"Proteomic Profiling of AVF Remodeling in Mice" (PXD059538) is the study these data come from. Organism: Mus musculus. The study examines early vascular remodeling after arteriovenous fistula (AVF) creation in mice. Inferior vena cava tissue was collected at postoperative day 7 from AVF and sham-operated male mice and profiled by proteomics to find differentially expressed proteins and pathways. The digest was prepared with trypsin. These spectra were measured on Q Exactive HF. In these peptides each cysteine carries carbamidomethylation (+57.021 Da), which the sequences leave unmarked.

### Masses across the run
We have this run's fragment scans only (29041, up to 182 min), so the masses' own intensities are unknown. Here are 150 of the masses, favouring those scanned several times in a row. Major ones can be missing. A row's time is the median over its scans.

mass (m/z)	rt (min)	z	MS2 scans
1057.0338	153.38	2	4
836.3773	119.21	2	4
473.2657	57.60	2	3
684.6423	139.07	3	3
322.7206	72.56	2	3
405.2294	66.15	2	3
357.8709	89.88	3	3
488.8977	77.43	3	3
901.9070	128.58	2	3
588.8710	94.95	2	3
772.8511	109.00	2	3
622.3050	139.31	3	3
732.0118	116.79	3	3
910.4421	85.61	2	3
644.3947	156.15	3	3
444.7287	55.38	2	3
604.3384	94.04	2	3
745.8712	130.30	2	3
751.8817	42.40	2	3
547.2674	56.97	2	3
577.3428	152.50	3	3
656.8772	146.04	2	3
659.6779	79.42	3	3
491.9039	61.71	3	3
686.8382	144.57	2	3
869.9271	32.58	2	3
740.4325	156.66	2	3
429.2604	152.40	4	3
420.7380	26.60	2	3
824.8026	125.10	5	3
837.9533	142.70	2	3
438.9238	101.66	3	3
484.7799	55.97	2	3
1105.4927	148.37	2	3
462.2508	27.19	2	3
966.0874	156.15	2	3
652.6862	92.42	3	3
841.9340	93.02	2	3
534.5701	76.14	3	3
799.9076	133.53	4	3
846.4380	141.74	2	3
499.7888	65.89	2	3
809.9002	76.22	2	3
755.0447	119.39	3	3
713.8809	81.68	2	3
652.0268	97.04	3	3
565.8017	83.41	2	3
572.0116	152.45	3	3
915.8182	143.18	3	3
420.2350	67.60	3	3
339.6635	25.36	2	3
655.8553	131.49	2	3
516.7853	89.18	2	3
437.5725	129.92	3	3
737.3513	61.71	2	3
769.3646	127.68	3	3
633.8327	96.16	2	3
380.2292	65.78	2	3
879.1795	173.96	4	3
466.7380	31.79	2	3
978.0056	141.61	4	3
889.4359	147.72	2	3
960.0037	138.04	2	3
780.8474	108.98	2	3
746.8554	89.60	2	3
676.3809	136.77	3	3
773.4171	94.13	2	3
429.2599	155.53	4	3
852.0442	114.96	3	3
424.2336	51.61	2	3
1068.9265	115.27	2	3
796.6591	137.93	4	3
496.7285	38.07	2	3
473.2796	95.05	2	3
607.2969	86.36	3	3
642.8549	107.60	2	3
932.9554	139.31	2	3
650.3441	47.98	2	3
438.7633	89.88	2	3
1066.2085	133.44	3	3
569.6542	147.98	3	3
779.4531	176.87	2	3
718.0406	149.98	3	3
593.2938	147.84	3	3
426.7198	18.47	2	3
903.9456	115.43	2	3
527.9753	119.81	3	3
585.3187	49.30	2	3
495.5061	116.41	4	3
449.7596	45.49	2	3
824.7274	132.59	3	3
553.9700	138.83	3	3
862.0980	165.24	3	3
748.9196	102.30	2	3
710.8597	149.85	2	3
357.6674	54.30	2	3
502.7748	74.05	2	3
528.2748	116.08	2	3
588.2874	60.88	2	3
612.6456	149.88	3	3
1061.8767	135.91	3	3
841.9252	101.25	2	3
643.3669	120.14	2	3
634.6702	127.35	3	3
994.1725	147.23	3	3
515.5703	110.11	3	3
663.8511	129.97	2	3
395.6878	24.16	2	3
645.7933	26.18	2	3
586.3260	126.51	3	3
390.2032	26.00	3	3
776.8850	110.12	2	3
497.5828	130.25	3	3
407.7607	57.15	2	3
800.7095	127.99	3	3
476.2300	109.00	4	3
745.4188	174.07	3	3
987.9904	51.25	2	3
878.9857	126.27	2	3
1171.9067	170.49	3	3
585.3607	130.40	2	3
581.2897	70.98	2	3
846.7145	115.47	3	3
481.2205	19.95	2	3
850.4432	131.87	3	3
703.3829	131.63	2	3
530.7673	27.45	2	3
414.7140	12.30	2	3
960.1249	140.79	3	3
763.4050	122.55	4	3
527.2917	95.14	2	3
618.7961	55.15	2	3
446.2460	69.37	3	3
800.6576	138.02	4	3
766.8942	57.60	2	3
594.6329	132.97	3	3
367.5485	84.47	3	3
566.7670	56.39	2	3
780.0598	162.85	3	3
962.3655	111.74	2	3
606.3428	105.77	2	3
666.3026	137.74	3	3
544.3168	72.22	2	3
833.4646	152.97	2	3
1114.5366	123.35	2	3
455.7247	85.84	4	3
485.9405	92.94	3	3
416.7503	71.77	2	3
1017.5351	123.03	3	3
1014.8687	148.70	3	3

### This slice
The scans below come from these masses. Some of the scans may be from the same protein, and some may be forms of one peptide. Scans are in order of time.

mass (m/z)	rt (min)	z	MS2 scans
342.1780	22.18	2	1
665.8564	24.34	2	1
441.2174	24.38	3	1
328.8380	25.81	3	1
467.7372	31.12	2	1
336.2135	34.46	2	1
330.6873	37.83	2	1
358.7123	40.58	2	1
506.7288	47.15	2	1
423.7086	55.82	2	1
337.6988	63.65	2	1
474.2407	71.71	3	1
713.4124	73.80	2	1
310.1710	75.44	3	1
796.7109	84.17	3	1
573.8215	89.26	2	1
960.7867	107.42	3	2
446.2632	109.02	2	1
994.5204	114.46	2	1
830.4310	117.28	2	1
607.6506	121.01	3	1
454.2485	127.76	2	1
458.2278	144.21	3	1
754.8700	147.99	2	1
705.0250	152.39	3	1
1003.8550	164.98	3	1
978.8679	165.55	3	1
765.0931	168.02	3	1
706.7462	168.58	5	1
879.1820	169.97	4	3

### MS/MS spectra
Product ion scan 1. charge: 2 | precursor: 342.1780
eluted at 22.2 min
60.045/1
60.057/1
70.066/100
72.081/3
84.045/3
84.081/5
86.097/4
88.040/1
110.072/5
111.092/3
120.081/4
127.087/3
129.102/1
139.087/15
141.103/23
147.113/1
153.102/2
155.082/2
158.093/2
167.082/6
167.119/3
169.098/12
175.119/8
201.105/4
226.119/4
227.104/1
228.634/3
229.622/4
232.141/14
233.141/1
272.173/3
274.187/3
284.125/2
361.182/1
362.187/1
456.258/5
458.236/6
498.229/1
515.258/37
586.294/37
Top candidate: PAGPEGR (prob. 99%)
Fragment annotation:
60.045/1 none
60.057/1 none
70.066/100 Imm-P
72.081/3 none
84.045/3 Imm-E-H2O
84.081/5 none
86.097/4 none
88.040/1 none
110.072/5 none
111.092/3 none
120.081/4 none
127.087/3 internal GP-CO
129.102/1 none
139.087/15 none
141.103/23 a2
147.113/1 none
153.102/2 none
155.082/2 internal GP
158.093/2 y1-NH3
167.082/6 none
167.119/3 none
169.098/12 b2
175.119/8 y1
201.105/4 none
226.119/4 b3
227.104/1 internal PE
228.634/3 none
229.622/4 y4++
232.141/14 y2
233.141/1 none
272.173/3 none
274.187/3 none
284.125/2 internal GPE
361.182/1 y3
362.187/1 none
456.258/5 none
458.236/6 y4
498.229/1 y5-NH3
515.258/37 y5
586.294/37 y6

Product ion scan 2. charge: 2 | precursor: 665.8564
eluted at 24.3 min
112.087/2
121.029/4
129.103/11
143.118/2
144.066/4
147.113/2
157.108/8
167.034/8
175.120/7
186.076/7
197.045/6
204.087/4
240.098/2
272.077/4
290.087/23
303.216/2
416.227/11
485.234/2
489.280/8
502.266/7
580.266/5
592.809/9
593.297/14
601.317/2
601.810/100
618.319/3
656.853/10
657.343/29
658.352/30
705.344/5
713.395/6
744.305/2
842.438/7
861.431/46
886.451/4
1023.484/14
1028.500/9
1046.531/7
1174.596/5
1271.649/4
Top candidate: RQVSIEEGERK (prob. 99%)
Fragment annotation:
112.087/2 Imm-R-NH3
121.029/4 none
129.103/11 y1-H2O
143.118/2 none
144.066/4 none
147.113/2 y1
157.108/8 none
167.034/8 none
175.120/7 none
186.076/7 none
197.045/6 none
204.087/4 none
240.098/2 none
272.077/4 none
290.087/23 none
303.216/2 y2
416.227/11 none
485.234/2 none
489.280/8 y4
502.266/7 none
580.266/5 none
592.809/9 b10++
593.297/14 none
601.317/2 none
601.810/100 none
618.319/3 y5
656.853/10 parent-H2O++
657.343/29 parent-NH3++
658.352/30 none
705.344/5 none
713.395/6 b6
744.305/2 none
842.438/7 b7
861.431/46 none
886.451/4 none
1023.484/14 none
1028.500/9 b9
1046.531/7 y9
1174.596/5 y10
1271.649/4 none

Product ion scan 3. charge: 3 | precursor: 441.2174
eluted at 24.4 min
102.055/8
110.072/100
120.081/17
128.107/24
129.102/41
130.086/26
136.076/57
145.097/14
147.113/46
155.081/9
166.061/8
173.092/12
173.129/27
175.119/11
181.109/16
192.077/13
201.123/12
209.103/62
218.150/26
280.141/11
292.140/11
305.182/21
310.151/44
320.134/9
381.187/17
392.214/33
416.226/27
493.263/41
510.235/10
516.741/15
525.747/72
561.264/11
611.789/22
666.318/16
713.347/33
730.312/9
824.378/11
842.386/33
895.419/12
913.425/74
Top candidate: VTAHAEGYTSSAK (prob. 99%)
Fragment annotation:
102.055/8 Imm-E
110.072/100 Imm-H
120.081/17 none
128.107/24 none
129.102/41 y1-H2O
130.086/26 y1-NH3
136.076/57 Imm-Y
145.097/14 internal TA-CO
147.113/46 y1
155.081/9 internal TA-H2O
166.061/8 none
173.092/12 internal TA
173.129/27 a2
175.119/11 none
181.109/16 internal AH-CO
192.077/13 none
201.123/12 b2
209.103/62 internal AH
218.150/26 y2
280.141/11 internal AHA
292.140/11 internal TAH-H2O
305.182/21 y3
310.151/44 internal TAH
320.134/9 none
381.187/17 internal TAHA
392.214/33 y4
416.226/27 none
493.263/41 y5
510.235/10 none
516.741/15 y10-H2O++
525.747/72 y10++
561.264/11 y11++
611.789/22 y12++
666.318/16 b7
713.347/33 y7
730.312/9 none
824.378/11 y8-H2O
842.386/33 y8
895.419/12 y9-H2O
913.425/74 y9

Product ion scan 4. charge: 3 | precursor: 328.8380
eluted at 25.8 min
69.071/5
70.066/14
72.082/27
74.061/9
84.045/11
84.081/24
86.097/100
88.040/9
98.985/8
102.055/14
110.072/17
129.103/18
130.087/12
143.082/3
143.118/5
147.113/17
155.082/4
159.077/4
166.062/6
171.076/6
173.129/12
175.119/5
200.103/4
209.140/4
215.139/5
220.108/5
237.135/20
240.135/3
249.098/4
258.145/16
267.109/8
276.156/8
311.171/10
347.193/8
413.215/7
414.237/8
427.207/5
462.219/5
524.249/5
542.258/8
Top candidate: IESLEHEK (prob. 99%)
Fragment annotation:
69.071/5 none
70.066/14 none
72.082/27 none
74.061/9 y1++
84.045/11 Imm-E-H2O
84.081/24 Imm-K-NH3
86.097/100 Imm-L/I
88.040/9 none
98.985/8 none
102.055/14 Imm-E
110.072/17 Imm-H
129.103/18 y1-H2O
130.087/12 y1-NH3
143.082/3 none
143.118/5 none
147.113/17 y1
155.082/4 none
159.077/4 none
166.062/6 none
171.076/6 none
173.129/12 none
175.119/5 none
200.103/4 none
209.140/4 none
215.139/5 a2
220.108/5 none
237.135/20 none
240.135/3 none
249.098/4 internal EH-H2O
258.145/16 y2-H2O
267.109/8 internal EH
276.156/8 y2
311.171/10 none
347.193/8 none
413.215/7 y3
414.237/8 none
427.207/5 y7-H2O++
462.219/5 none
524.249/5 y4-H2O
542.258/8 y4

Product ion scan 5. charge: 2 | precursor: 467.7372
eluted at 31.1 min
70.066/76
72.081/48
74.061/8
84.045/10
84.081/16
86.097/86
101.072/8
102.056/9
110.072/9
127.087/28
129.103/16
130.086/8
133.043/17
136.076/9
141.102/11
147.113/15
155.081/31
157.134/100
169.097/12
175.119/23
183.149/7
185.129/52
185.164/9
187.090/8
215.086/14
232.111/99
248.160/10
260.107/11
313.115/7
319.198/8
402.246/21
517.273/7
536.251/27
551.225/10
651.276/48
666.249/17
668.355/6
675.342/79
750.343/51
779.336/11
Top candidate: ALVDGCATK (prob. 99%)
Fragment annotation:
70.066/76 none
72.081/48 Imm-V
74.061/8 Imm-T
84.045/10 none
84.081/16 Imm-K-NH3
86.097/86 Imm-L/I
101.072/8 none
102.056/9 none
110.072/9 none
127.087/28 none
129.103/16 y1-H2O
130.086/8 y1-NH3
133.043/17 Imm-C(cam)
136.076/9 none
141.102/11 none
147.113/15 y1
155.081/31 none
157.134/100 a2
169.097/12 none
175.119/23 none
183.149/7 none
185.129/52 b2
185.164/9 none
187.090/8 none
215.086/14 none
232.111/99 none
248.160/10 y2
260.107/11 none
313.115/7 none
319.198/8 y3
402.246/21 none
517.273/7 none
536.251/27 y5
551.225/10 none
651.276/48 y6
666.249/17 none
668.355/6 none
675.342/79 none
750.343/51 y7
779.336/11 none

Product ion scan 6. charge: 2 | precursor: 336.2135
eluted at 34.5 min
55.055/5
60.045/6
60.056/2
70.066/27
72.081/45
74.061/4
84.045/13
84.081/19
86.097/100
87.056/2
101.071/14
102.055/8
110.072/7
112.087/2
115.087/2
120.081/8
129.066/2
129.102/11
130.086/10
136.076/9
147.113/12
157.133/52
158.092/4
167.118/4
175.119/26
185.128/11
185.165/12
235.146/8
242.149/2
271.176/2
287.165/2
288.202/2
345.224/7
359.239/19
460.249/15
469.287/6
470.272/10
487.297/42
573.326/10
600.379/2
Top candidate: AIGAALR (prob. 99%)
Fragment annotation:
55.055/5 none
60.045/6 none
60.056/2 none
70.066/27 none
72.081/45 none
74.061/4 none
84.045/13 none
84.081/19 none
86.097/100 Imm-L/I
87.056/2 none
101.071/14 internal GA-CO
102.055/8 none
110.072/7 none
112.087/2 Imm-R-NH3
115.087/2 none
120.081/8 none
129.066/2 internal GA
129.102/11 none
130.086/10 none
136.076/9 none
147.113/12 none
157.133/52 a2
158.092/4 y1-NH3
167.118/4 b2-H2O
175.119/26 y1
185.128/11 b2
185.165/12 none
235.146/8 none
242.149/2 b3
271.176/2 y2-NH3
287.165/2 none
288.202/2 y2
345.224/7 none
359.239/19 y3
460.249/15 none
469.287/6 none
470.272/10 y5-NH3
487.297/42 y5
573.326/10 none
600.379/2 y6

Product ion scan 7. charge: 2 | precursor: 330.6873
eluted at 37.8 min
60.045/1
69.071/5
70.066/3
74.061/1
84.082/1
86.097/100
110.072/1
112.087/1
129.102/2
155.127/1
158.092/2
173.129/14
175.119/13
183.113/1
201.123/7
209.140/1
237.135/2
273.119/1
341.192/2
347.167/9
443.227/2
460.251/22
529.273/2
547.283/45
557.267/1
Top candidate: LQGGSAK (prob. 75%)
Fragment annotation:
60.045/1 Imm-S
69.071/5 none
70.066/3 none
74.061/1 none
84.082/1 Imm-K-NH3
86.097/100 Imm-L/I
110.072/1 none
112.087/1 none
129.102/2 y1-H2O
155.127/1 none
158.092/2 none
173.129/14 none
175.119/13 none
183.113/1 none
201.123/7 y2-NH3
209.140/1 none
237.135/2 none
273.119/1 internal GGSA
341.192/2 none
347.167/9 none
443.227/2 b5
460.251/22 none
529.273/2 y6-H2O
547.283/45 y6
557.267/1 none

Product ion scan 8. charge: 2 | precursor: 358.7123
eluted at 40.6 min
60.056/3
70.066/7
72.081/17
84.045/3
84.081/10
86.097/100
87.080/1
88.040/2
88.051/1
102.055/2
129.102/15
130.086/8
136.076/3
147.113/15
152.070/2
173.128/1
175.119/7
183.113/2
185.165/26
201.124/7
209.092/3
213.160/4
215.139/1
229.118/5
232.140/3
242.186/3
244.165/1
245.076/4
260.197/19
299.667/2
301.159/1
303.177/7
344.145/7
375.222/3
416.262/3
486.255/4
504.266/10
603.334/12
Top candidate: SLRGAGR (prob. 45%)
Fragment annotation:
60.056/3 none
70.066/7 none
72.081/17 none
84.045/3 none
84.081/10 none
86.097/100 Imm-L/I
87.080/1 none
88.040/2 none
88.051/1 none
102.055/2 none
129.102/15 none
130.086/8 none
136.076/3 none
147.113/15 none
152.070/2 none
173.128/1 a2
175.119/7 y1
183.113/2 b2-H2O
185.165/26 none
201.124/7 b2
209.092/3 none
213.160/4 none
215.139/1 none
229.118/5 none
232.140/3 y2
242.186/3 none
244.165/1 none
245.076/4 none
260.197/19 none
299.667/2 none
301.159/1 none
303.177/7 y3
344.145/7 none
375.222/3 none
416.262/3 none
486.255/4 none
504.266/10 none
603.334/12 none

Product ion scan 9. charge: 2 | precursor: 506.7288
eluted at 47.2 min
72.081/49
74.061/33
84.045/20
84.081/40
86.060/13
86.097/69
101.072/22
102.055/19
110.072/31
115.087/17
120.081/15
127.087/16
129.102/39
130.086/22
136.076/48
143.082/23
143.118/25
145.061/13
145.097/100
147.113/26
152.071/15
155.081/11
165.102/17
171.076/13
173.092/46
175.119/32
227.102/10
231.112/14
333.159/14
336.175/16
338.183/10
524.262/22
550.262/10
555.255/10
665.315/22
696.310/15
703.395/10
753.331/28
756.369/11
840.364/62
Top candidate: TASGGDYWR (prob. 99%)
Fragment annotation:
72.081/49 none
74.061/33 a1
84.045/20 none
84.081/40 none
86.060/13 none
86.097/69 none
101.072/22 none
102.055/19 none
110.072/31 none
115.087/17 none
120.081/15 none
127.087/16 none
129.102/39 none
130.086/22 none
136.076/48 Imm-Y
143.082/23 none
143.118/25 none
145.061/13 none
145.097/100 a2
147.113/26 none
152.071/15 none
155.081/11 b2-H2O
165.102/17 none
171.076/13 none
173.092/46 b2
175.119/32 y1
227.102/10 none
231.112/14 none
333.159/14 none
336.175/16 none
338.183/10 none
524.262/22 y3
550.262/10 none
555.255/10 none
665.315/22 none
696.310/15 y5
703.395/10 none
753.331/28 y6
756.369/11 none
840.364/62 y7

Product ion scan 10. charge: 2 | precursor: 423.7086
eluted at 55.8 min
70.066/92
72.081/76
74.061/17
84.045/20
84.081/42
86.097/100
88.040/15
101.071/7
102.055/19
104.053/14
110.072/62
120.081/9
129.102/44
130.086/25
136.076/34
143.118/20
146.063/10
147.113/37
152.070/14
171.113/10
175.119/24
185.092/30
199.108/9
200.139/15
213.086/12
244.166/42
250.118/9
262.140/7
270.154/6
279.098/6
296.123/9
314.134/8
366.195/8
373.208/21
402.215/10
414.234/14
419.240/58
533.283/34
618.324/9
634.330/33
Top candidate: DPTNPFR (prob. 99%)
Fragment annotation:
70.066/92 Imm-P
72.081/76 none
74.061/17 Imm-T
84.045/20 none
84.081/42 none
86.097/100 none
88.040/15 a1
101.071/7 none
102.055/19 none
104.053/14 none
110.072/62 none
120.081/9 Imm-F
129.102/44 none
130.086/25 none
136.076/34 none
143.118/20 none
146.063/10 none
147.113/37 none
152.070/14 none
171.113/10 none
175.119/24 y1
185.092/30 a2
199.108/9 none
200.139/15 none
213.086/12 b2
244.166/42 none
250.118/9 none
262.140/7 none
270.154/6 none
279.098/6 none
296.123/9 b3-H2O
314.134/8 b3
366.195/8 y6++
373.208/21 none
402.215/10 y3-NH3
414.234/14 none
419.240/58 y3
533.283/34 y4
618.324/9 none
634.330/33 y5

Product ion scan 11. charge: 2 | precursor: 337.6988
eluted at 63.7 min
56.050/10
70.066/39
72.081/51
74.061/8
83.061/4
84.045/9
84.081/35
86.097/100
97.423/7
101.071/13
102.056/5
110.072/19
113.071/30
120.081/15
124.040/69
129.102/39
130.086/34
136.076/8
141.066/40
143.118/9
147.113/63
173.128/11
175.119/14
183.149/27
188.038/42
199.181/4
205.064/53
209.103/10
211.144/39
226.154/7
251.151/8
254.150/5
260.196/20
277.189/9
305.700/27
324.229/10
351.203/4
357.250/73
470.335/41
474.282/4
Top candidate: unknown

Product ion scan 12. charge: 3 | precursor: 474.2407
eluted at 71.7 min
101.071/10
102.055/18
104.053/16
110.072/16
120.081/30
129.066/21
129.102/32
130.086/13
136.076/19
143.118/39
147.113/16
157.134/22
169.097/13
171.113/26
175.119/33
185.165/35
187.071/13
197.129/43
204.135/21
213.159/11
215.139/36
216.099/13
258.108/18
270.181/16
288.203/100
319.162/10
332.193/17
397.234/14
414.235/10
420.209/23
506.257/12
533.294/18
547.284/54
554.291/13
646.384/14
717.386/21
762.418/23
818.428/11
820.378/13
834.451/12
Top candidate: VLGESM[+15.9949]AGISQNAK (prob. 90%)
Fragment annotation:
101.071/10 Imm-Q
102.055/18 Imm-E
104.053/16 Imm-M
110.072/16 none
120.081/30 none
129.066/21 none
129.102/32 y1-H2O
130.086/13 y1-NH3
136.076/19 none
143.118/39 none
147.113/16 y1
157.134/22 none
169.097/13 none
171.113/26 none
175.119/33 none
185.165/35 a2
187.071/13 none
197.129/43 none
204.135/21 none
213.159/11 b2
215.139/36 none
216.099/13 none
258.108/18 none
270.181/16 b3
288.203/100 none
319.162/10 none
332.193/17 y3
397.234/14 none
414.235/10 none
420.209/23 none
506.257/12 none
533.294/18 none
547.284/54 y5
554.291/13 none
646.384/14 none
717.386/21 y7
762.418/23 none
818.428/11 none
820.378/13 none
834.451/12 none

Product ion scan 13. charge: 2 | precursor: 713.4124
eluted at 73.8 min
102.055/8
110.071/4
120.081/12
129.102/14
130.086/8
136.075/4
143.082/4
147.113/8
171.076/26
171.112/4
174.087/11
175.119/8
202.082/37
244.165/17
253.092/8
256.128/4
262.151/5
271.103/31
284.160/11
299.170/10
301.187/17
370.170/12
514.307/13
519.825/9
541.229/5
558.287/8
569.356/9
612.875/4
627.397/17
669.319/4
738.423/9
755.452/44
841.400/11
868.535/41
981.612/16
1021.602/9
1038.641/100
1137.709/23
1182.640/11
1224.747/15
Top candidate: NSSVGLIQLNRPK (prob. 99%)
Fragment annotation:
102.055/8 none
110.071/4 none
120.081/12 none
129.102/14 y1-H2O
130.086/8 y1-NH3
136.075/4 none
143.082/4 none
147.113/8 y1
171.076/26 none
171.112/4 internal GL
174.087/11 a2
175.119/8 none
202.082/37 b2
244.165/17 y2
253.092/8 none
256.128/4 none
262.151/5 none
271.103/31 b3-H2O
284.160/11 none
299.170/10 none
301.187/17 none
370.170/12 b4-H2O
514.307/13 y4
519.825/9 y9++
541.229/5 none
558.287/8 b6
569.356/9 y10++
612.875/4 y11++
627.397/17 y5
669.319/4 none
738.423/9 y6-NH3
755.452/44 y6
841.400/11 none
868.535/41 y7
981.612/16 y8
1021.602/9 none
1038.641/100 y9
1137.709/23 y10
1182.640/11 none
1224.747/15 y11

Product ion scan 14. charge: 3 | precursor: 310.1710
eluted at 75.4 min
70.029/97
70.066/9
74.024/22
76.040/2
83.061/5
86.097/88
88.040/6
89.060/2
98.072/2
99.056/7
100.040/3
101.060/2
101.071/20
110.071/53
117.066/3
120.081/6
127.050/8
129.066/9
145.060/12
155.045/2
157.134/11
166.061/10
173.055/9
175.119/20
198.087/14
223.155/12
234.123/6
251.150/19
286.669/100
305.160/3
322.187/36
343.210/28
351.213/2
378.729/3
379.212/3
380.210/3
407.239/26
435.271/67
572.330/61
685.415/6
Top candidate: GGELPGSRR (prob. 80%)
Fragment annotation:
70.029/97 none
70.066/9 Imm-P
74.024/22 none
76.040/2 none
83.061/5 none
86.097/88 Imm-L/I
88.040/6 none
89.060/2 none
98.072/2 none
99.056/7 none
100.040/3 none
101.060/2 none
101.071/20 none
110.071/53 none
117.066/3 none
120.081/6 none
127.050/8 none
129.066/9 none
145.060/12 none
155.045/2 none
157.134/11 none
166.061/10 none
173.055/9 none
175.119/20 y1
198.087/14 none
223.155/12 none
234.123/6 none
251.150/19 none
286.669/100 y5++
305.160/3 none
322.187/36 none
343.210/28 y6++
351.213/2 none
378.729/3 none
379.212/3 none
380.210/3 none
407.239/26 none
435.271/67 none
572.330/61 y5
685.415/6 y6

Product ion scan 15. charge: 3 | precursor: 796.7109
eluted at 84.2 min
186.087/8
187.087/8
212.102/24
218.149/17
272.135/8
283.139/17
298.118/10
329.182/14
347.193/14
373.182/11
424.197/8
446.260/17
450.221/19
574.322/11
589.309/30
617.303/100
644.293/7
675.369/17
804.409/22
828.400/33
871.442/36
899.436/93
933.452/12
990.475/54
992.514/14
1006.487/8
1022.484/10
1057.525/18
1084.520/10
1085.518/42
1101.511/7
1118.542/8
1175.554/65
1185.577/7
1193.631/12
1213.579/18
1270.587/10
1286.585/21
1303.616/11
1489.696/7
Top candidate: RDTPFPNAWQGQGEETQVEAK (prob. 99%)
Fragment annotation:
186.087/8 internal NA
187.087/8 none
212.102/24 internal PN
218.149/17 y2
272.135/8 b2
283.139/17 internal PNA
298.118/10 none
329.182/14 y3-H2O
347.193/14 y3
373.182/11 b3
424.197/8 none
446.260/17 y4
450.221/19 b8++
574.322/11 y5
589.309/30 a5
617.303/100 b5
644.293/7 none
675.369/17 y6
804.409/22 y7
828.400/33 b7
871.442/36 a8
899.436/93 b8
933.452/12 y8
990.475/54 y9
992.514/14 none
1006.487/8 none
1022.484/10 none
1057.525/18 a9
1084.520/10 none
1085.518/42 b9
1101.511/7 y10-NH3
1118.542/8 y10
1175.554/65 y11
1185.577/7 a10
1193.631/12 none
1213.579/18 b10
1270.587/10 b11
1286.585/21 y12-NH3
1303.616/11 y12
1489.696/7 y13

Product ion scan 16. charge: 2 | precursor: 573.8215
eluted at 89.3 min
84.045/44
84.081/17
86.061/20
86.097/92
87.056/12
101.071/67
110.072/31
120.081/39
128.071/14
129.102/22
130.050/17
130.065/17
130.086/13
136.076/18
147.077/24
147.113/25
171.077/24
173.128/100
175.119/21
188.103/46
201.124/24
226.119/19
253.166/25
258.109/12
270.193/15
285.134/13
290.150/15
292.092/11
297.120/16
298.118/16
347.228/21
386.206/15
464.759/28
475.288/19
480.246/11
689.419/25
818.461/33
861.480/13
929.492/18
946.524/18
Top candidate: SLQETIQSLK (prob. 99%)
Fragment annotation:
84.045/44 Imm-E-H2O
84.081/17 Imm-K-NH3
86.061/20 none
86.097/92 Imm-L/I
87.056/12 none
101.071/67 Imm-Q
110.072/31 none
120.081/39 none
128.071/14 none
129.102/22 y1-H2O
130.050/17 none
130.065/17 none
130.086/13 y1-NH3
136.076/18 none
147.077/24 none
147.113/25 y1
171.077/24 none
173.128/100 a2
175.119/21 none
188.103/46 none
201.124/24 b2
226.119/19 none
253.166/25 none
258.109/12 internal QE
270.193/15 none
285.134/13 none
290.150/15 none
292.092/11 none
297.120/16 none
298.118/16 none
347.228/21 y3
386.206/15 none
464.759/28 y8-H2O++
475.288/19 y4
480.246/11 none
689.419/25 y6
818.461/33 y7
861.480/13 none
929.492/18 y8-NH3
946.524/18 y8

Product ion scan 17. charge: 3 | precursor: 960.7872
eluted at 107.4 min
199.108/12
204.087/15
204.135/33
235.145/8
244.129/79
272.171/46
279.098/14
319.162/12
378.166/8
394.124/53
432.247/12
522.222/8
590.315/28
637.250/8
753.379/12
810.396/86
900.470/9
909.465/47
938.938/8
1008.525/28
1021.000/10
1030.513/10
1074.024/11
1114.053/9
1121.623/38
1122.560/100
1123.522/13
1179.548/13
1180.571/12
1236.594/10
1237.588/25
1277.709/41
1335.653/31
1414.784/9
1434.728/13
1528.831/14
Top candidate: SGVYDDPSCTGNVNHGVLVVGYGTLDGK (prob. 99%)
Fragment annotation:
199.108/12 none
204.087/15 none
204.135/33 y2
235.145/8 none
244.129/79 b3
272.171/46 none
279.098/14 internal YD
319.162/12 y3
378.166/8 internal VYD
394.124/53 internal YDD
432.247/12 y4
522.222/8 b5
590.315/28 y6
637.250/8 b6
753.379/12 y7
810.396/86 y8
900.470/9 none
909.465/47 y9
938.938/8 none
1008.525/28 y10
1021.000/10 none
1030.513/10 y20++
1074.024/11 y21++
1114.053/9 y22-NH3++
1121.623/38 y11
1122.560/100 y22++
1123.522/13 none
1179.548/13 none
1180.571/12 none
1236.594/10 none
1237.588/25 y24++
1277.709/41 y13
1335.653/31 none
1414.784/9 y14
1434.728/13 none
1528.831/14 y15

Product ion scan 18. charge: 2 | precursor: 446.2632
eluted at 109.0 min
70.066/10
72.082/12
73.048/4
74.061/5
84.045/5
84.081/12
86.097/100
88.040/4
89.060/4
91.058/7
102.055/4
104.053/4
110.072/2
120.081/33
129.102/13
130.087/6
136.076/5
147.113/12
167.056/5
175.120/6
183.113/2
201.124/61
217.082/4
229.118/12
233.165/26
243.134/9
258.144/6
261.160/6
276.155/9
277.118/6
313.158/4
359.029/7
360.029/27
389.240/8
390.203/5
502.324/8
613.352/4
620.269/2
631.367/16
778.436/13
Top candidate: LFELLEK (prob. 50%); else IFEILEK (prob. 50%)
The I/L forms fit the peaks equally well.
Fragment annotation (first sequence):
70.066/10 none
72.082/12 none
73.048/4 none
74.061/5 none
84.045/5 Imm-E-H2O
84.081/12 Imm-K-NH3
86.097/100 Imm-L/I
88.040/4 none
89.060/4 none
91.058/7 none
102.055/4 Imm-E
104.053/4 none
110.072/2 none
120.081/33 Imm-F
129.102/13 y1-H2O
130.087/6 y1-NH3
136.076/5 none
147.113/12 y1
167.056/5 none
175.120/6 none
183.113/2 none
201.124/61 none
217.082/4 none
229.118/12 none
233.165/26 a2
243.134/9 internal EL
258.144/6 y2-H2O
261.160/6 b2
276.155/9 y2
277.118/6 internal FE
313.158/4 none
359.029/7 none
360.029/27 none
389.240/8 y3
390.203/5 b3
502.324/8 y4
613.352/4 y5-H2O
620.269/2 none
631.367/16 y5
778.436/13 y6

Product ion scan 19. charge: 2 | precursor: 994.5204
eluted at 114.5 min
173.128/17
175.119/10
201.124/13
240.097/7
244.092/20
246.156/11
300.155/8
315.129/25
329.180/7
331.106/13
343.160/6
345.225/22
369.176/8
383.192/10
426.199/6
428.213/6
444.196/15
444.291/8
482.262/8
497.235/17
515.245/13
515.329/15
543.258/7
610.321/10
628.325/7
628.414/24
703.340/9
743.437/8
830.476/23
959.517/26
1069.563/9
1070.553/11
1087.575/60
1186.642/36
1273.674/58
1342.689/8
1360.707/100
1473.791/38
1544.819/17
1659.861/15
Top candidate: TVQDALSSVQESDIAVVAR (prob. 99%)
Fragment annotation:
173.128/17 a2
175.119/10 y1
201.124/13 b2
240.097/7 none
244.092/20 internal QD
246.156/11 y2
300.155/8 internal DAL
315.129/25 internal QDA
329.180/7 b3
331.106/13 none
343.160/6 internal VQD
345.225/22 y3
369.176/8 none
383.192/10 none
426.199/6 b4-H2O
428.213/6 internal QDAL
444.196/15 none
444.291/8 y4
482.262/8 none
497.235/17 b5-H2O
515.245/13 b5
515.329/15 y5
543.258/7 none
610.321/10 b6-H2O
628.325/7 b6
628.414/24 y6
703.340/9 none
743.437/8 y7
830.476/23 y8
959.517/26 y9
1069.563/9 y10-H2O
1070.553/11 y10-NH3
1087.575/60 y10
1186.642/36 y11
1273.674/58 y12
1342.689/8 y13-H2O
1360.707/100 y13
1473.791/38 y14
1544.819/17 y15
1659.861/15 y16

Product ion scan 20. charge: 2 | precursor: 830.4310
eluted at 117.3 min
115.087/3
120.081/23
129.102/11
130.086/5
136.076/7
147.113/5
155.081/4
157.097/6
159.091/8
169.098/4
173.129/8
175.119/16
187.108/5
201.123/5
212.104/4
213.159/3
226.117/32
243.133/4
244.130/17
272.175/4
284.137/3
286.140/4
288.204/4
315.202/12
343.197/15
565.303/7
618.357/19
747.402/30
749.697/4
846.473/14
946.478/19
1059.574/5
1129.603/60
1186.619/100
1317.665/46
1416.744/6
Top candidate: GSVVMGPWVEGSVVTR (prob. 99%)
Fragment annotation:
115.087/3 none
120.081/23 none
129.102/11 none
130.086/5 none
136.076/7 none
147.113/5 none
155.081/4 internal GP
157.097/6 none
159.091/8 Imm-W
169.098/4 internal SV-H2O
173.129/8 internal VT-CO
175.119/16 y1
187.108/5 internal SV
201.123/5 internal VT
212.104/4 none
213.159/3 none
226.117/32 b3-H2O
243.133/4 none
244.130/17 b3
272.175/4 none
284.137/3 none
286.140/4 internal VEG
288.204/4 none
315.202/12 a4
343.197/15 b4
565.303/7 y10++
618.357/19 y6
747.402/30 y7
749.697/4 none
846.473/14 y8
946.478/19 none
1059.574/5 none
1129.603/60 y10
1186.619/100 y11
1317.665/46 y12
1416.744/6 y13

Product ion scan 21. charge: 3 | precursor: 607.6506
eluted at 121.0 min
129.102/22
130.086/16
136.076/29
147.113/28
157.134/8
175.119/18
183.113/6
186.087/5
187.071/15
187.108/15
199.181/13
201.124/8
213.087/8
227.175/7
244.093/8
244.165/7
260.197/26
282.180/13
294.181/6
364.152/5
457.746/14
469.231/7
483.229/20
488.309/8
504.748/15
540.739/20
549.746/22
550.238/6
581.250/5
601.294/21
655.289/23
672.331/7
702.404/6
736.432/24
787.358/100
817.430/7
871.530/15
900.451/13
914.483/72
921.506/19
Top candidate: RVDTEADLGQFTDIIK (prob. 99%)
Fragment annotation:
129.102/22 y1-H2O
130.086/16 y1-NH3
136.076/29 none
147.113/28 y1
157.134/8 none
175.119/18 none
183.113/6 none
186.087/5 none
187.071/15 none
187.108/15 none
199.181/13 none
201.124/8 none
213.087/8 none
227.175/7 none
244.093/8 none
244.165/7 none
260.197/26 y2
282.180/13 none
294.181/6 none
364.152/5 internal FTD
457.746/14 none
469.231/7 none
483.229/20 none
488.309/8 y4
504.748/15 none
540.739/20 none
549.746/22 none
550.238/6 none
581.250/5 none
601.294/21 b5
655.289/23 none
672.331/7 b6
702.404/6 none
736.432/24 none
787.358/100 b7
817.430/7 none
871.530/15 none
900.451/13 b8
914.483/72 none
921.506/19 y8

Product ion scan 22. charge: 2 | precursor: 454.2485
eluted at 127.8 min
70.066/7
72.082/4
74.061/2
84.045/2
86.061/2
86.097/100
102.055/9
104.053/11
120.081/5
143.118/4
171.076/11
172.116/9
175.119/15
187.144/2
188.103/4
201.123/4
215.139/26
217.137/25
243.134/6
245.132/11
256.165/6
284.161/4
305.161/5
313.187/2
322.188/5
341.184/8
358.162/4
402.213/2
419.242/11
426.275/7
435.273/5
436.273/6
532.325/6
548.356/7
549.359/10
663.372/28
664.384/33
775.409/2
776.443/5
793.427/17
Top candidate: MLMLPFR (prob. 99%)
Fragment annotation:
70.066/7 Imm-P
72.082/4 none
74.061/2 none
84.045/2 none
86.061/2 none
86.097/100 Imm-L/I
102.055/9 none
104.053/11 Imm-M
120.081/5 Imm-F
143.118/4 none
171.076/11 none
172.116/9 none
175.119/15 y1
187.144/2 none
188.103/4 none
201.123/4 none
215.139/26 none
217.137/25 a2
243.134/6 none
245.132/11 b2
256.165/6 none
284.161/4 none
305.161/5 y2-NH3
313.187/2 none
322.188/5 y2
341.184/8 none
358.162/4 b3-H2O
402.213/2 y3-NH3
419.242/11 y3
426.275/7 none
435.273/5 none
436.273/6 none
532.325/6 y4
548.356/7 none
549.359/10 none
663.372/28 y5
664.384/33 none
775.409/2 none
776.443/5 y6
793.427/17 none

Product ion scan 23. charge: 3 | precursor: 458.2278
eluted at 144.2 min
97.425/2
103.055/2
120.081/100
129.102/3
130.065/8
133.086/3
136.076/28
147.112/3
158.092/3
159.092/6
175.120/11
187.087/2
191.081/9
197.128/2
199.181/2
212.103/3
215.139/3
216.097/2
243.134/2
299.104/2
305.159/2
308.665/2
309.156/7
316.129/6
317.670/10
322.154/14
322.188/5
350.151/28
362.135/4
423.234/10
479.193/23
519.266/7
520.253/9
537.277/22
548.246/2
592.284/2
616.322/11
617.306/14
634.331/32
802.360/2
Top candidate: YWEIFPNTFR (prob. 99%)
Fragment annotation:
97.425/2 none
103.055/2 none
120.081/100 Imm-F
129.102/3 none
130.065/8 none
133.086/3 none
136.076/28 Imm-Y
147.112/3 none
158.092/3 y1-NH3
159.092/6 Imm-W
175.120/11 y1
187.087/2 none
191.081/9 none
197.128/2 none
199.181/2 none
212.103/3 internal PN
215.139/3 internal EI-CO
216.097/2 internal NT
243.134/2 internal EI
299.104/2 none
305.159/2 y2-NH3
308.665/2 y5-H2O++
309.156/7 y5-NH3++
316.129/6 internal WE
317.670/10 y5++
322.154/14 a2
322.188/5 y2
350.151/28 b2
362.135/4 none
423.234/10 y3
479.193/23 b3
519.266/7 y4-H2O
520.253/9 y4-NH3
537.277/22 y4
548.246/2 none
592.284/2 b4
616.322/11 y5-H2O
617.306/14 y5-NH3
634.331/32 y5
802.360/2 none

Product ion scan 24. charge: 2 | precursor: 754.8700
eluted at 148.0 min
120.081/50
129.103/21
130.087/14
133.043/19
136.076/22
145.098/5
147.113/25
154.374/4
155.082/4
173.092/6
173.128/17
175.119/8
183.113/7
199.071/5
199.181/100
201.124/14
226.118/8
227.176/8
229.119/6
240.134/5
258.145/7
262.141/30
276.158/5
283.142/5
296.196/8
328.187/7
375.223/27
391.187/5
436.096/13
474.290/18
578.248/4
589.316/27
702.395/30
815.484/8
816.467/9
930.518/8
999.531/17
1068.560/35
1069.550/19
Top candidate: no reliable match

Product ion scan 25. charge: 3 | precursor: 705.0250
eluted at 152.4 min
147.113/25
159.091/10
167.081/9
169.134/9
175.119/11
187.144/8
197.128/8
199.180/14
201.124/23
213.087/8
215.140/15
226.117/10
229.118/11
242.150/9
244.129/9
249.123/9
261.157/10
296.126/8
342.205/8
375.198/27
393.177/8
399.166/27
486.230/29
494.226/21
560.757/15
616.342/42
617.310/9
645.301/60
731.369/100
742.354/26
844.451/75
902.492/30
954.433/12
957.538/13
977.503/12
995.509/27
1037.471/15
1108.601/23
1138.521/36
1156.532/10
Top candidate: VPWDFPPDTTLLDLQNNK (prob. 99%)
Fragment annotation:
147.113/25 y1
159.091/10 Imm-W
167.081/9 none
169.134/9 a2
175.119/11 none
187.144/8 internal TL-CO
197.128/8 b2
199.180/14 none
201.124/23 internal LD-CO
213.087/8 internal PD
215.140/15 internal TL
226.117/10 none
229.118/11 internal LD
242.150/9 internal LQ
244.129/9 y2-NH3
249.123/9 none
261.157/10 y2
296.126/8 none
342.205/8 internal LLD
375.198/27 y3
393.177/8 none
399.166/27 internal PWD
486.230/29 y4-NH3
494.226/21 none
560.757/15 none
616.342/42 y5
617.310/9 a5
645.301/60 b5
731.369/100 y6
742.354/26 b6
844.451/75 y7
902.492/30 none
954.433/12 b8
957.538/13 y8
977.503/12 none
995.509/27 none
1037.471/15 b9-H2O
1108.601/23 none
1138.521/36 b10-H2O
1156.532/10 b10

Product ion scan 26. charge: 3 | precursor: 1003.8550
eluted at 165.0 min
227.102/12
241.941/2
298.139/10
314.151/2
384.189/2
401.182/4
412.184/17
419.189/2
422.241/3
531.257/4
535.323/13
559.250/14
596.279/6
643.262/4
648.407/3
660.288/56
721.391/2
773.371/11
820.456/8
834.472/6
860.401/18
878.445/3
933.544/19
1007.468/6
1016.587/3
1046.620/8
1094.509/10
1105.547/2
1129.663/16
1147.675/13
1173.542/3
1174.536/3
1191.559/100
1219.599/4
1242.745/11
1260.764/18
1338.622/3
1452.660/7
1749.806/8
Top candidate: LPPLNIGEVLTLPEANFPSFSLPNCNR (prob. 98%)
Fragment annotation:
227.102/12 internal PE
241.941/2 none
298.139/10 internal PEA
314.151/2 none
384.189/2 none
401.182/4 none
412.184/17 internal PEAN
419.189/2 internal PSFS
422.241/3 internal PPLN
531.257/4 none
535.323/13 b5
559.250/14 internal PEANF
596.279/6 y10++
643.262/4 y5-NH3
648.407/3 b6
660.288/56 y5
721.391/2 none
773.371/11 y6
820.456/8 none
834.472/6 b8
860.401/18 y7
878.445/3 none
933.544/19 b9
1007.468/6 y8
1016.587/3 none
1046.620/8 b10
1094.509/10 y9
1105.547/2 none
1129.663/16 b11-H2O
1147.675/13 b11
1173.542/3 y10-H2O
1174.536/3 y10-NH3
1191.559/100 y10
1219.599/4 none
1242.745/11 b12-H2O
1260.764/18 b12
1338.622/3 y11
1452.660/7 y12
1749.806/8 y15

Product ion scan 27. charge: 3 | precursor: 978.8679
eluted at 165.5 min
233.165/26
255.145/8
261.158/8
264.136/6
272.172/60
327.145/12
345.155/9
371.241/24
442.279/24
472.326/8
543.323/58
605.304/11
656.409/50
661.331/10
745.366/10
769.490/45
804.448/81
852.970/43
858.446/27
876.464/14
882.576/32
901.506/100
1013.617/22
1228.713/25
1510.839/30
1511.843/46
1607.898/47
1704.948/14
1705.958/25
Top candidate: GTWFLTGILGSPPPPGQSQMLLLTAVPR (prob. 99%)
Fragment annotation:
233.165/26 internal FL-CO
255.145/8 y2-NH3
261.158/8 internal FL
264.136/6 none
272.172/60 y2
327.145/12 b3-H2O
345.155/9 b3
371.241/24 y3
442.279/24 y4
472.326/8 none
543.323/58 y5
605.304/11 b5
656.409/50 y6
661.331/10 none
745.366/10 b7-H2O
769.490/45 y7
804.448/81 y15++
852.970/43 y16++
858.446/27 b8-H2O
876.464/14 b8
882.576/32 y8
901.506/100 y17++
1013.617/22 y9
1228.713/25 y11
1510.839/30 y14
1511.843/46 y14 iso1
1607.898/47 y15
1704.948/14 y16
1705.958/25 y16 iso1

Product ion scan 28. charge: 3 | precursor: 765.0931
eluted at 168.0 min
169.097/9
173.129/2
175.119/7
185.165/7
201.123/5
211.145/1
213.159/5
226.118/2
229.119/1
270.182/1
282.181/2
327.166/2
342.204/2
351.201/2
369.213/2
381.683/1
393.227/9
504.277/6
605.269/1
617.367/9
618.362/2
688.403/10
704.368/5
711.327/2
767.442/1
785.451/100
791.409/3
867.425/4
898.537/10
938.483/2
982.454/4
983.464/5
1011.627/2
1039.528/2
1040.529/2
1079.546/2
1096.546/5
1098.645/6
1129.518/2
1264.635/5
Top candidate: IVGLCTFFTGVSLLPAISIER (prob. 99%)
Fragment annotation:
169.097/9 internal PA
173.129/2 internal SL-CO
175.119/7 y1
185.165/7 a2
201.123/5 internal SL
211.145/1 internal LP
213.159/5 b2
226.118/2 none
229.119/1 none
270.182/1 b3
282.181/2 internal LPA
327.166/2 none
342.204/2 none
351.201/2 none
369.213/2 internal PAIS
381.683/1 none
393.227/9 y7++
504.277/6 y4
605.269/1 none
617.367/9 y5
618.362/2 none
688.403/10 y6
704.368/5 none
711.327/2 none
767.442/1 y7-H2O
785.451/100 y7
791.409/3 b7
867.425/4 none
898.537/10 y8
938.483/2 b8
982.454/4 none
983.464/5 none
1011.627/2 y9
1039.528/2 b9
1040.529/2 b9 iso1
1079.546/2 none
1096.546/5 b10
1098.645/6 y10
1129.518/2 none
1264.635/5 b12-H2O

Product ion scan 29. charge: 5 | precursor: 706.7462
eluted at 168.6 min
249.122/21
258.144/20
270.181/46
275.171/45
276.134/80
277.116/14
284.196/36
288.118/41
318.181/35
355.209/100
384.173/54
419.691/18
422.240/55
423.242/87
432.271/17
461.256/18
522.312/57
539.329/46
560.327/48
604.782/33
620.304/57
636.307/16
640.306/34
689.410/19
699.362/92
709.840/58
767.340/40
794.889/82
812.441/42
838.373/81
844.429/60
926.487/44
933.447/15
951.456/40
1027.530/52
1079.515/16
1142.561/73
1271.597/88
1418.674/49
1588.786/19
Top candidate: FQSSAVM[+15.9949]ALQEASEAYLVGLFEDTNLCAIHAK (prob. 99%)
Fragment annotation:
249.122/21 internal FE-CO
258.144/20 internal SAV
270.181/46 internal LVG
275.171/45 none
276.134/80 b2
277.116/14 internal FE
284.196/36 none
288.118/41 internal EAS
318.181/35 internal GLF
355.209/100 y3
384.173/54 none
419.691/18 none
422.240/55 none
423.242/87 none
432.271/17 none
461.256/18 none
522.312/57 y5-NH3
539.329/46 y5
560.327/48 none
604.782/33 none
620.304/57 b6
636.307/16 y11++
640.306/34 none
689.410/19 none
699.362/92 y6
709.840/58 y12++
767.340/40 b7
794.889/82 y14++
812.441/42 y7
838.373/81 b8
844.429/60 y15++
926.487/44 y8
933.447/15 b9-H2O
951.456/40 b9
1027.530/52 y9
1079.515/16 b10
1142.561/73 y10
1271.597/88 y11
1418.674/49 y12
1588.786/19 y14

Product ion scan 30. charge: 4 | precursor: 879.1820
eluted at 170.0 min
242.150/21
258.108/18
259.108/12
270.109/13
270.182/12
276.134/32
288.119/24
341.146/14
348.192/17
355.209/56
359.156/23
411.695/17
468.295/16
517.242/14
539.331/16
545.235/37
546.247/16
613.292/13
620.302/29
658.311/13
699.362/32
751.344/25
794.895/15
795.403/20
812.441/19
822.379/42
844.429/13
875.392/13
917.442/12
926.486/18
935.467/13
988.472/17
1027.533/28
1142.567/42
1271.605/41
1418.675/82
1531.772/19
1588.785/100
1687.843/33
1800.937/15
Relative to scan 29, this peptide measures about 16.00 Da lighter. Shared peaks include that scan's y8, y9, y10, y11, y12, y14, y14++ and y15++. Moved by the same mass: that scan's b7 to 751.344, b8 to 822.379, b9 to 935.467.
Top candidate: FQSSAVMALQEASEAYLVGLFEDTNLCAIHAK (prob. 99%)
Fragment annotation:
242.150/21 internal LQ
258.108/18 internal QE
259.108/12 b2-NH3
270.109/13 internal EAS-H2O
270.182/12 internal LVG
276.134/32 b2
288.119/24 internal EAS
341.146/14 none
348.192/17 internal AYL
355.209/56 y3
359.156/23 internal ASEA
411.695/17 none
468.295/16 y4
517.242/14 none
539.331/16 y5
545.235/37 none
546.247/16 none
613.292/13 none
620.302/29 b6
658.311/13 none
699.362/32 y6
751.344/25 b7
794.895/15 y14++
795.403/20 y14++ iso1
812.441/19 y7
822.379/42 b8
844.429/13 y15++
875.392/13 none
917.442/12 none
926.486/18 y8
935.467/13 b9
988.472/17 none
1027.533/28 y9
1142.567/42 y10
1271.605/41 y11
1418.675/82 y12
1531.772/19 y13
1588.785/100 y14
1687.843/33 y15
1800.937/15 y16

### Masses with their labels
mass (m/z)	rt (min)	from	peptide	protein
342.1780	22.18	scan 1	PAGPEGR	Col5a1
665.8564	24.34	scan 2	RQVSIEEGERK	Rab6a
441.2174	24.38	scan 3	VTAHAEGYTSSAK	Aebp1
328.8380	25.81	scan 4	IESLEHEK	Ppp1r12a
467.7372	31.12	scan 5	ALVDGCATK	Col5a1
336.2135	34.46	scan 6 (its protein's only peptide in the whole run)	AIGAALR	Wnt10b (rests on one peptide)
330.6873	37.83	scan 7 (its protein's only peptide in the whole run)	LQGGSAK (uncertain)	Kif19b, if the peptide is right (rests on one peptide)
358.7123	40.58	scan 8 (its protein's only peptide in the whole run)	SLRGAGR (only a guess)	Niban3, if the peptide is right (rests on one peptide)
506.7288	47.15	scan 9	TASGGDYWR	Aebp1
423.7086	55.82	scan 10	DPTNPFR	Adam10
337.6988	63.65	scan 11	no label	-
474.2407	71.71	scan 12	VLGESM[+15.9949]AGISQNAK	Tln2
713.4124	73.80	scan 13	NSSVGLIQLNRPK	Echs1
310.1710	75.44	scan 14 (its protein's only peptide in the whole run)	GGELPGSRR (uncertain)	Phf24, if the peptide is right (rests on one peptide)
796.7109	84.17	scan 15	RDTPFPNAWQGQGEETQVEAK	Aebp1
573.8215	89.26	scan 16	SLQETIQSLK	Tmem214
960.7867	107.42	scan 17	SGVYDDPSCTGNVNHGVLVVGYGTLDGK	Ctss
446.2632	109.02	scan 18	LFELLEK (I or L uncertain)	Paics (or a close relative)
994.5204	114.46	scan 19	TVQDALSSVQESDIAVVAR	Apoc3
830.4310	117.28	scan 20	GSVVMGPWVEGSVVTR	Proz
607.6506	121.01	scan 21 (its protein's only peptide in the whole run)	RVDTEADLGQFTDIIK	Cd14 (rests on one peptide)
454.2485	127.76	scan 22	MLMLPFR	Col5a1 (or a close relative)
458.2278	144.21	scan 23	YWEIFPNTFR	Dcn
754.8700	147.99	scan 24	no label	-
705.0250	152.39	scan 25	VPWDFPPDTTLLDLQNNK	Dcn
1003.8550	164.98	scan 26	LPPLNIGEVLTLPEANFPSFSLPNCNR	Hrg
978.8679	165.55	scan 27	GTWFLTGILGSPPPPGQSQMLLLTAVPR	Proz
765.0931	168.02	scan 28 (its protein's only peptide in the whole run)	IVGLCTFFTGVSLLPAISIER	Mrgprf (rests on one peptide)
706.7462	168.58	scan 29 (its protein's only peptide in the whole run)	FQSSAVM[+15.9949]ALQEASEAYLVGLFEDTNLCAIHAK	H3c2 (rests on one peptide)
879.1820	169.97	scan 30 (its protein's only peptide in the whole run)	FQSSAVMALQEASEAYLVGLFEDTNLCAIHAK	H3c2 (rests on one peptide)

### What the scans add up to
- Scans 1, 5 and 22: 3 peptides of Collagen alpha-1(V) chain (Col5a1, O88207). These scans cover residues 519-525, 1397-1403 and 1784-1792 of its 1838 residues. 1 of the peptides could also come from a close relative.
- Scans 3, 9 and 15: 3 peptides of Adipocyte enhancer-binding protein 1 (Aebp1, Q640N1). These scans cover residues 195-215, 927-935 and 944-956 of its 1128 residues.
- Scans 20 and 27: 2 peptides of Vitamin K-dependent protein Z (Proz, Q9CQW3). These scans cover residues 343-358 and 362-389 of its 399 residues.
- Scans 23 and 25: 2 peptides of Decorin (Dcn, P28654). These scans cover residues 70-87 and 331-340 of its 354 residues.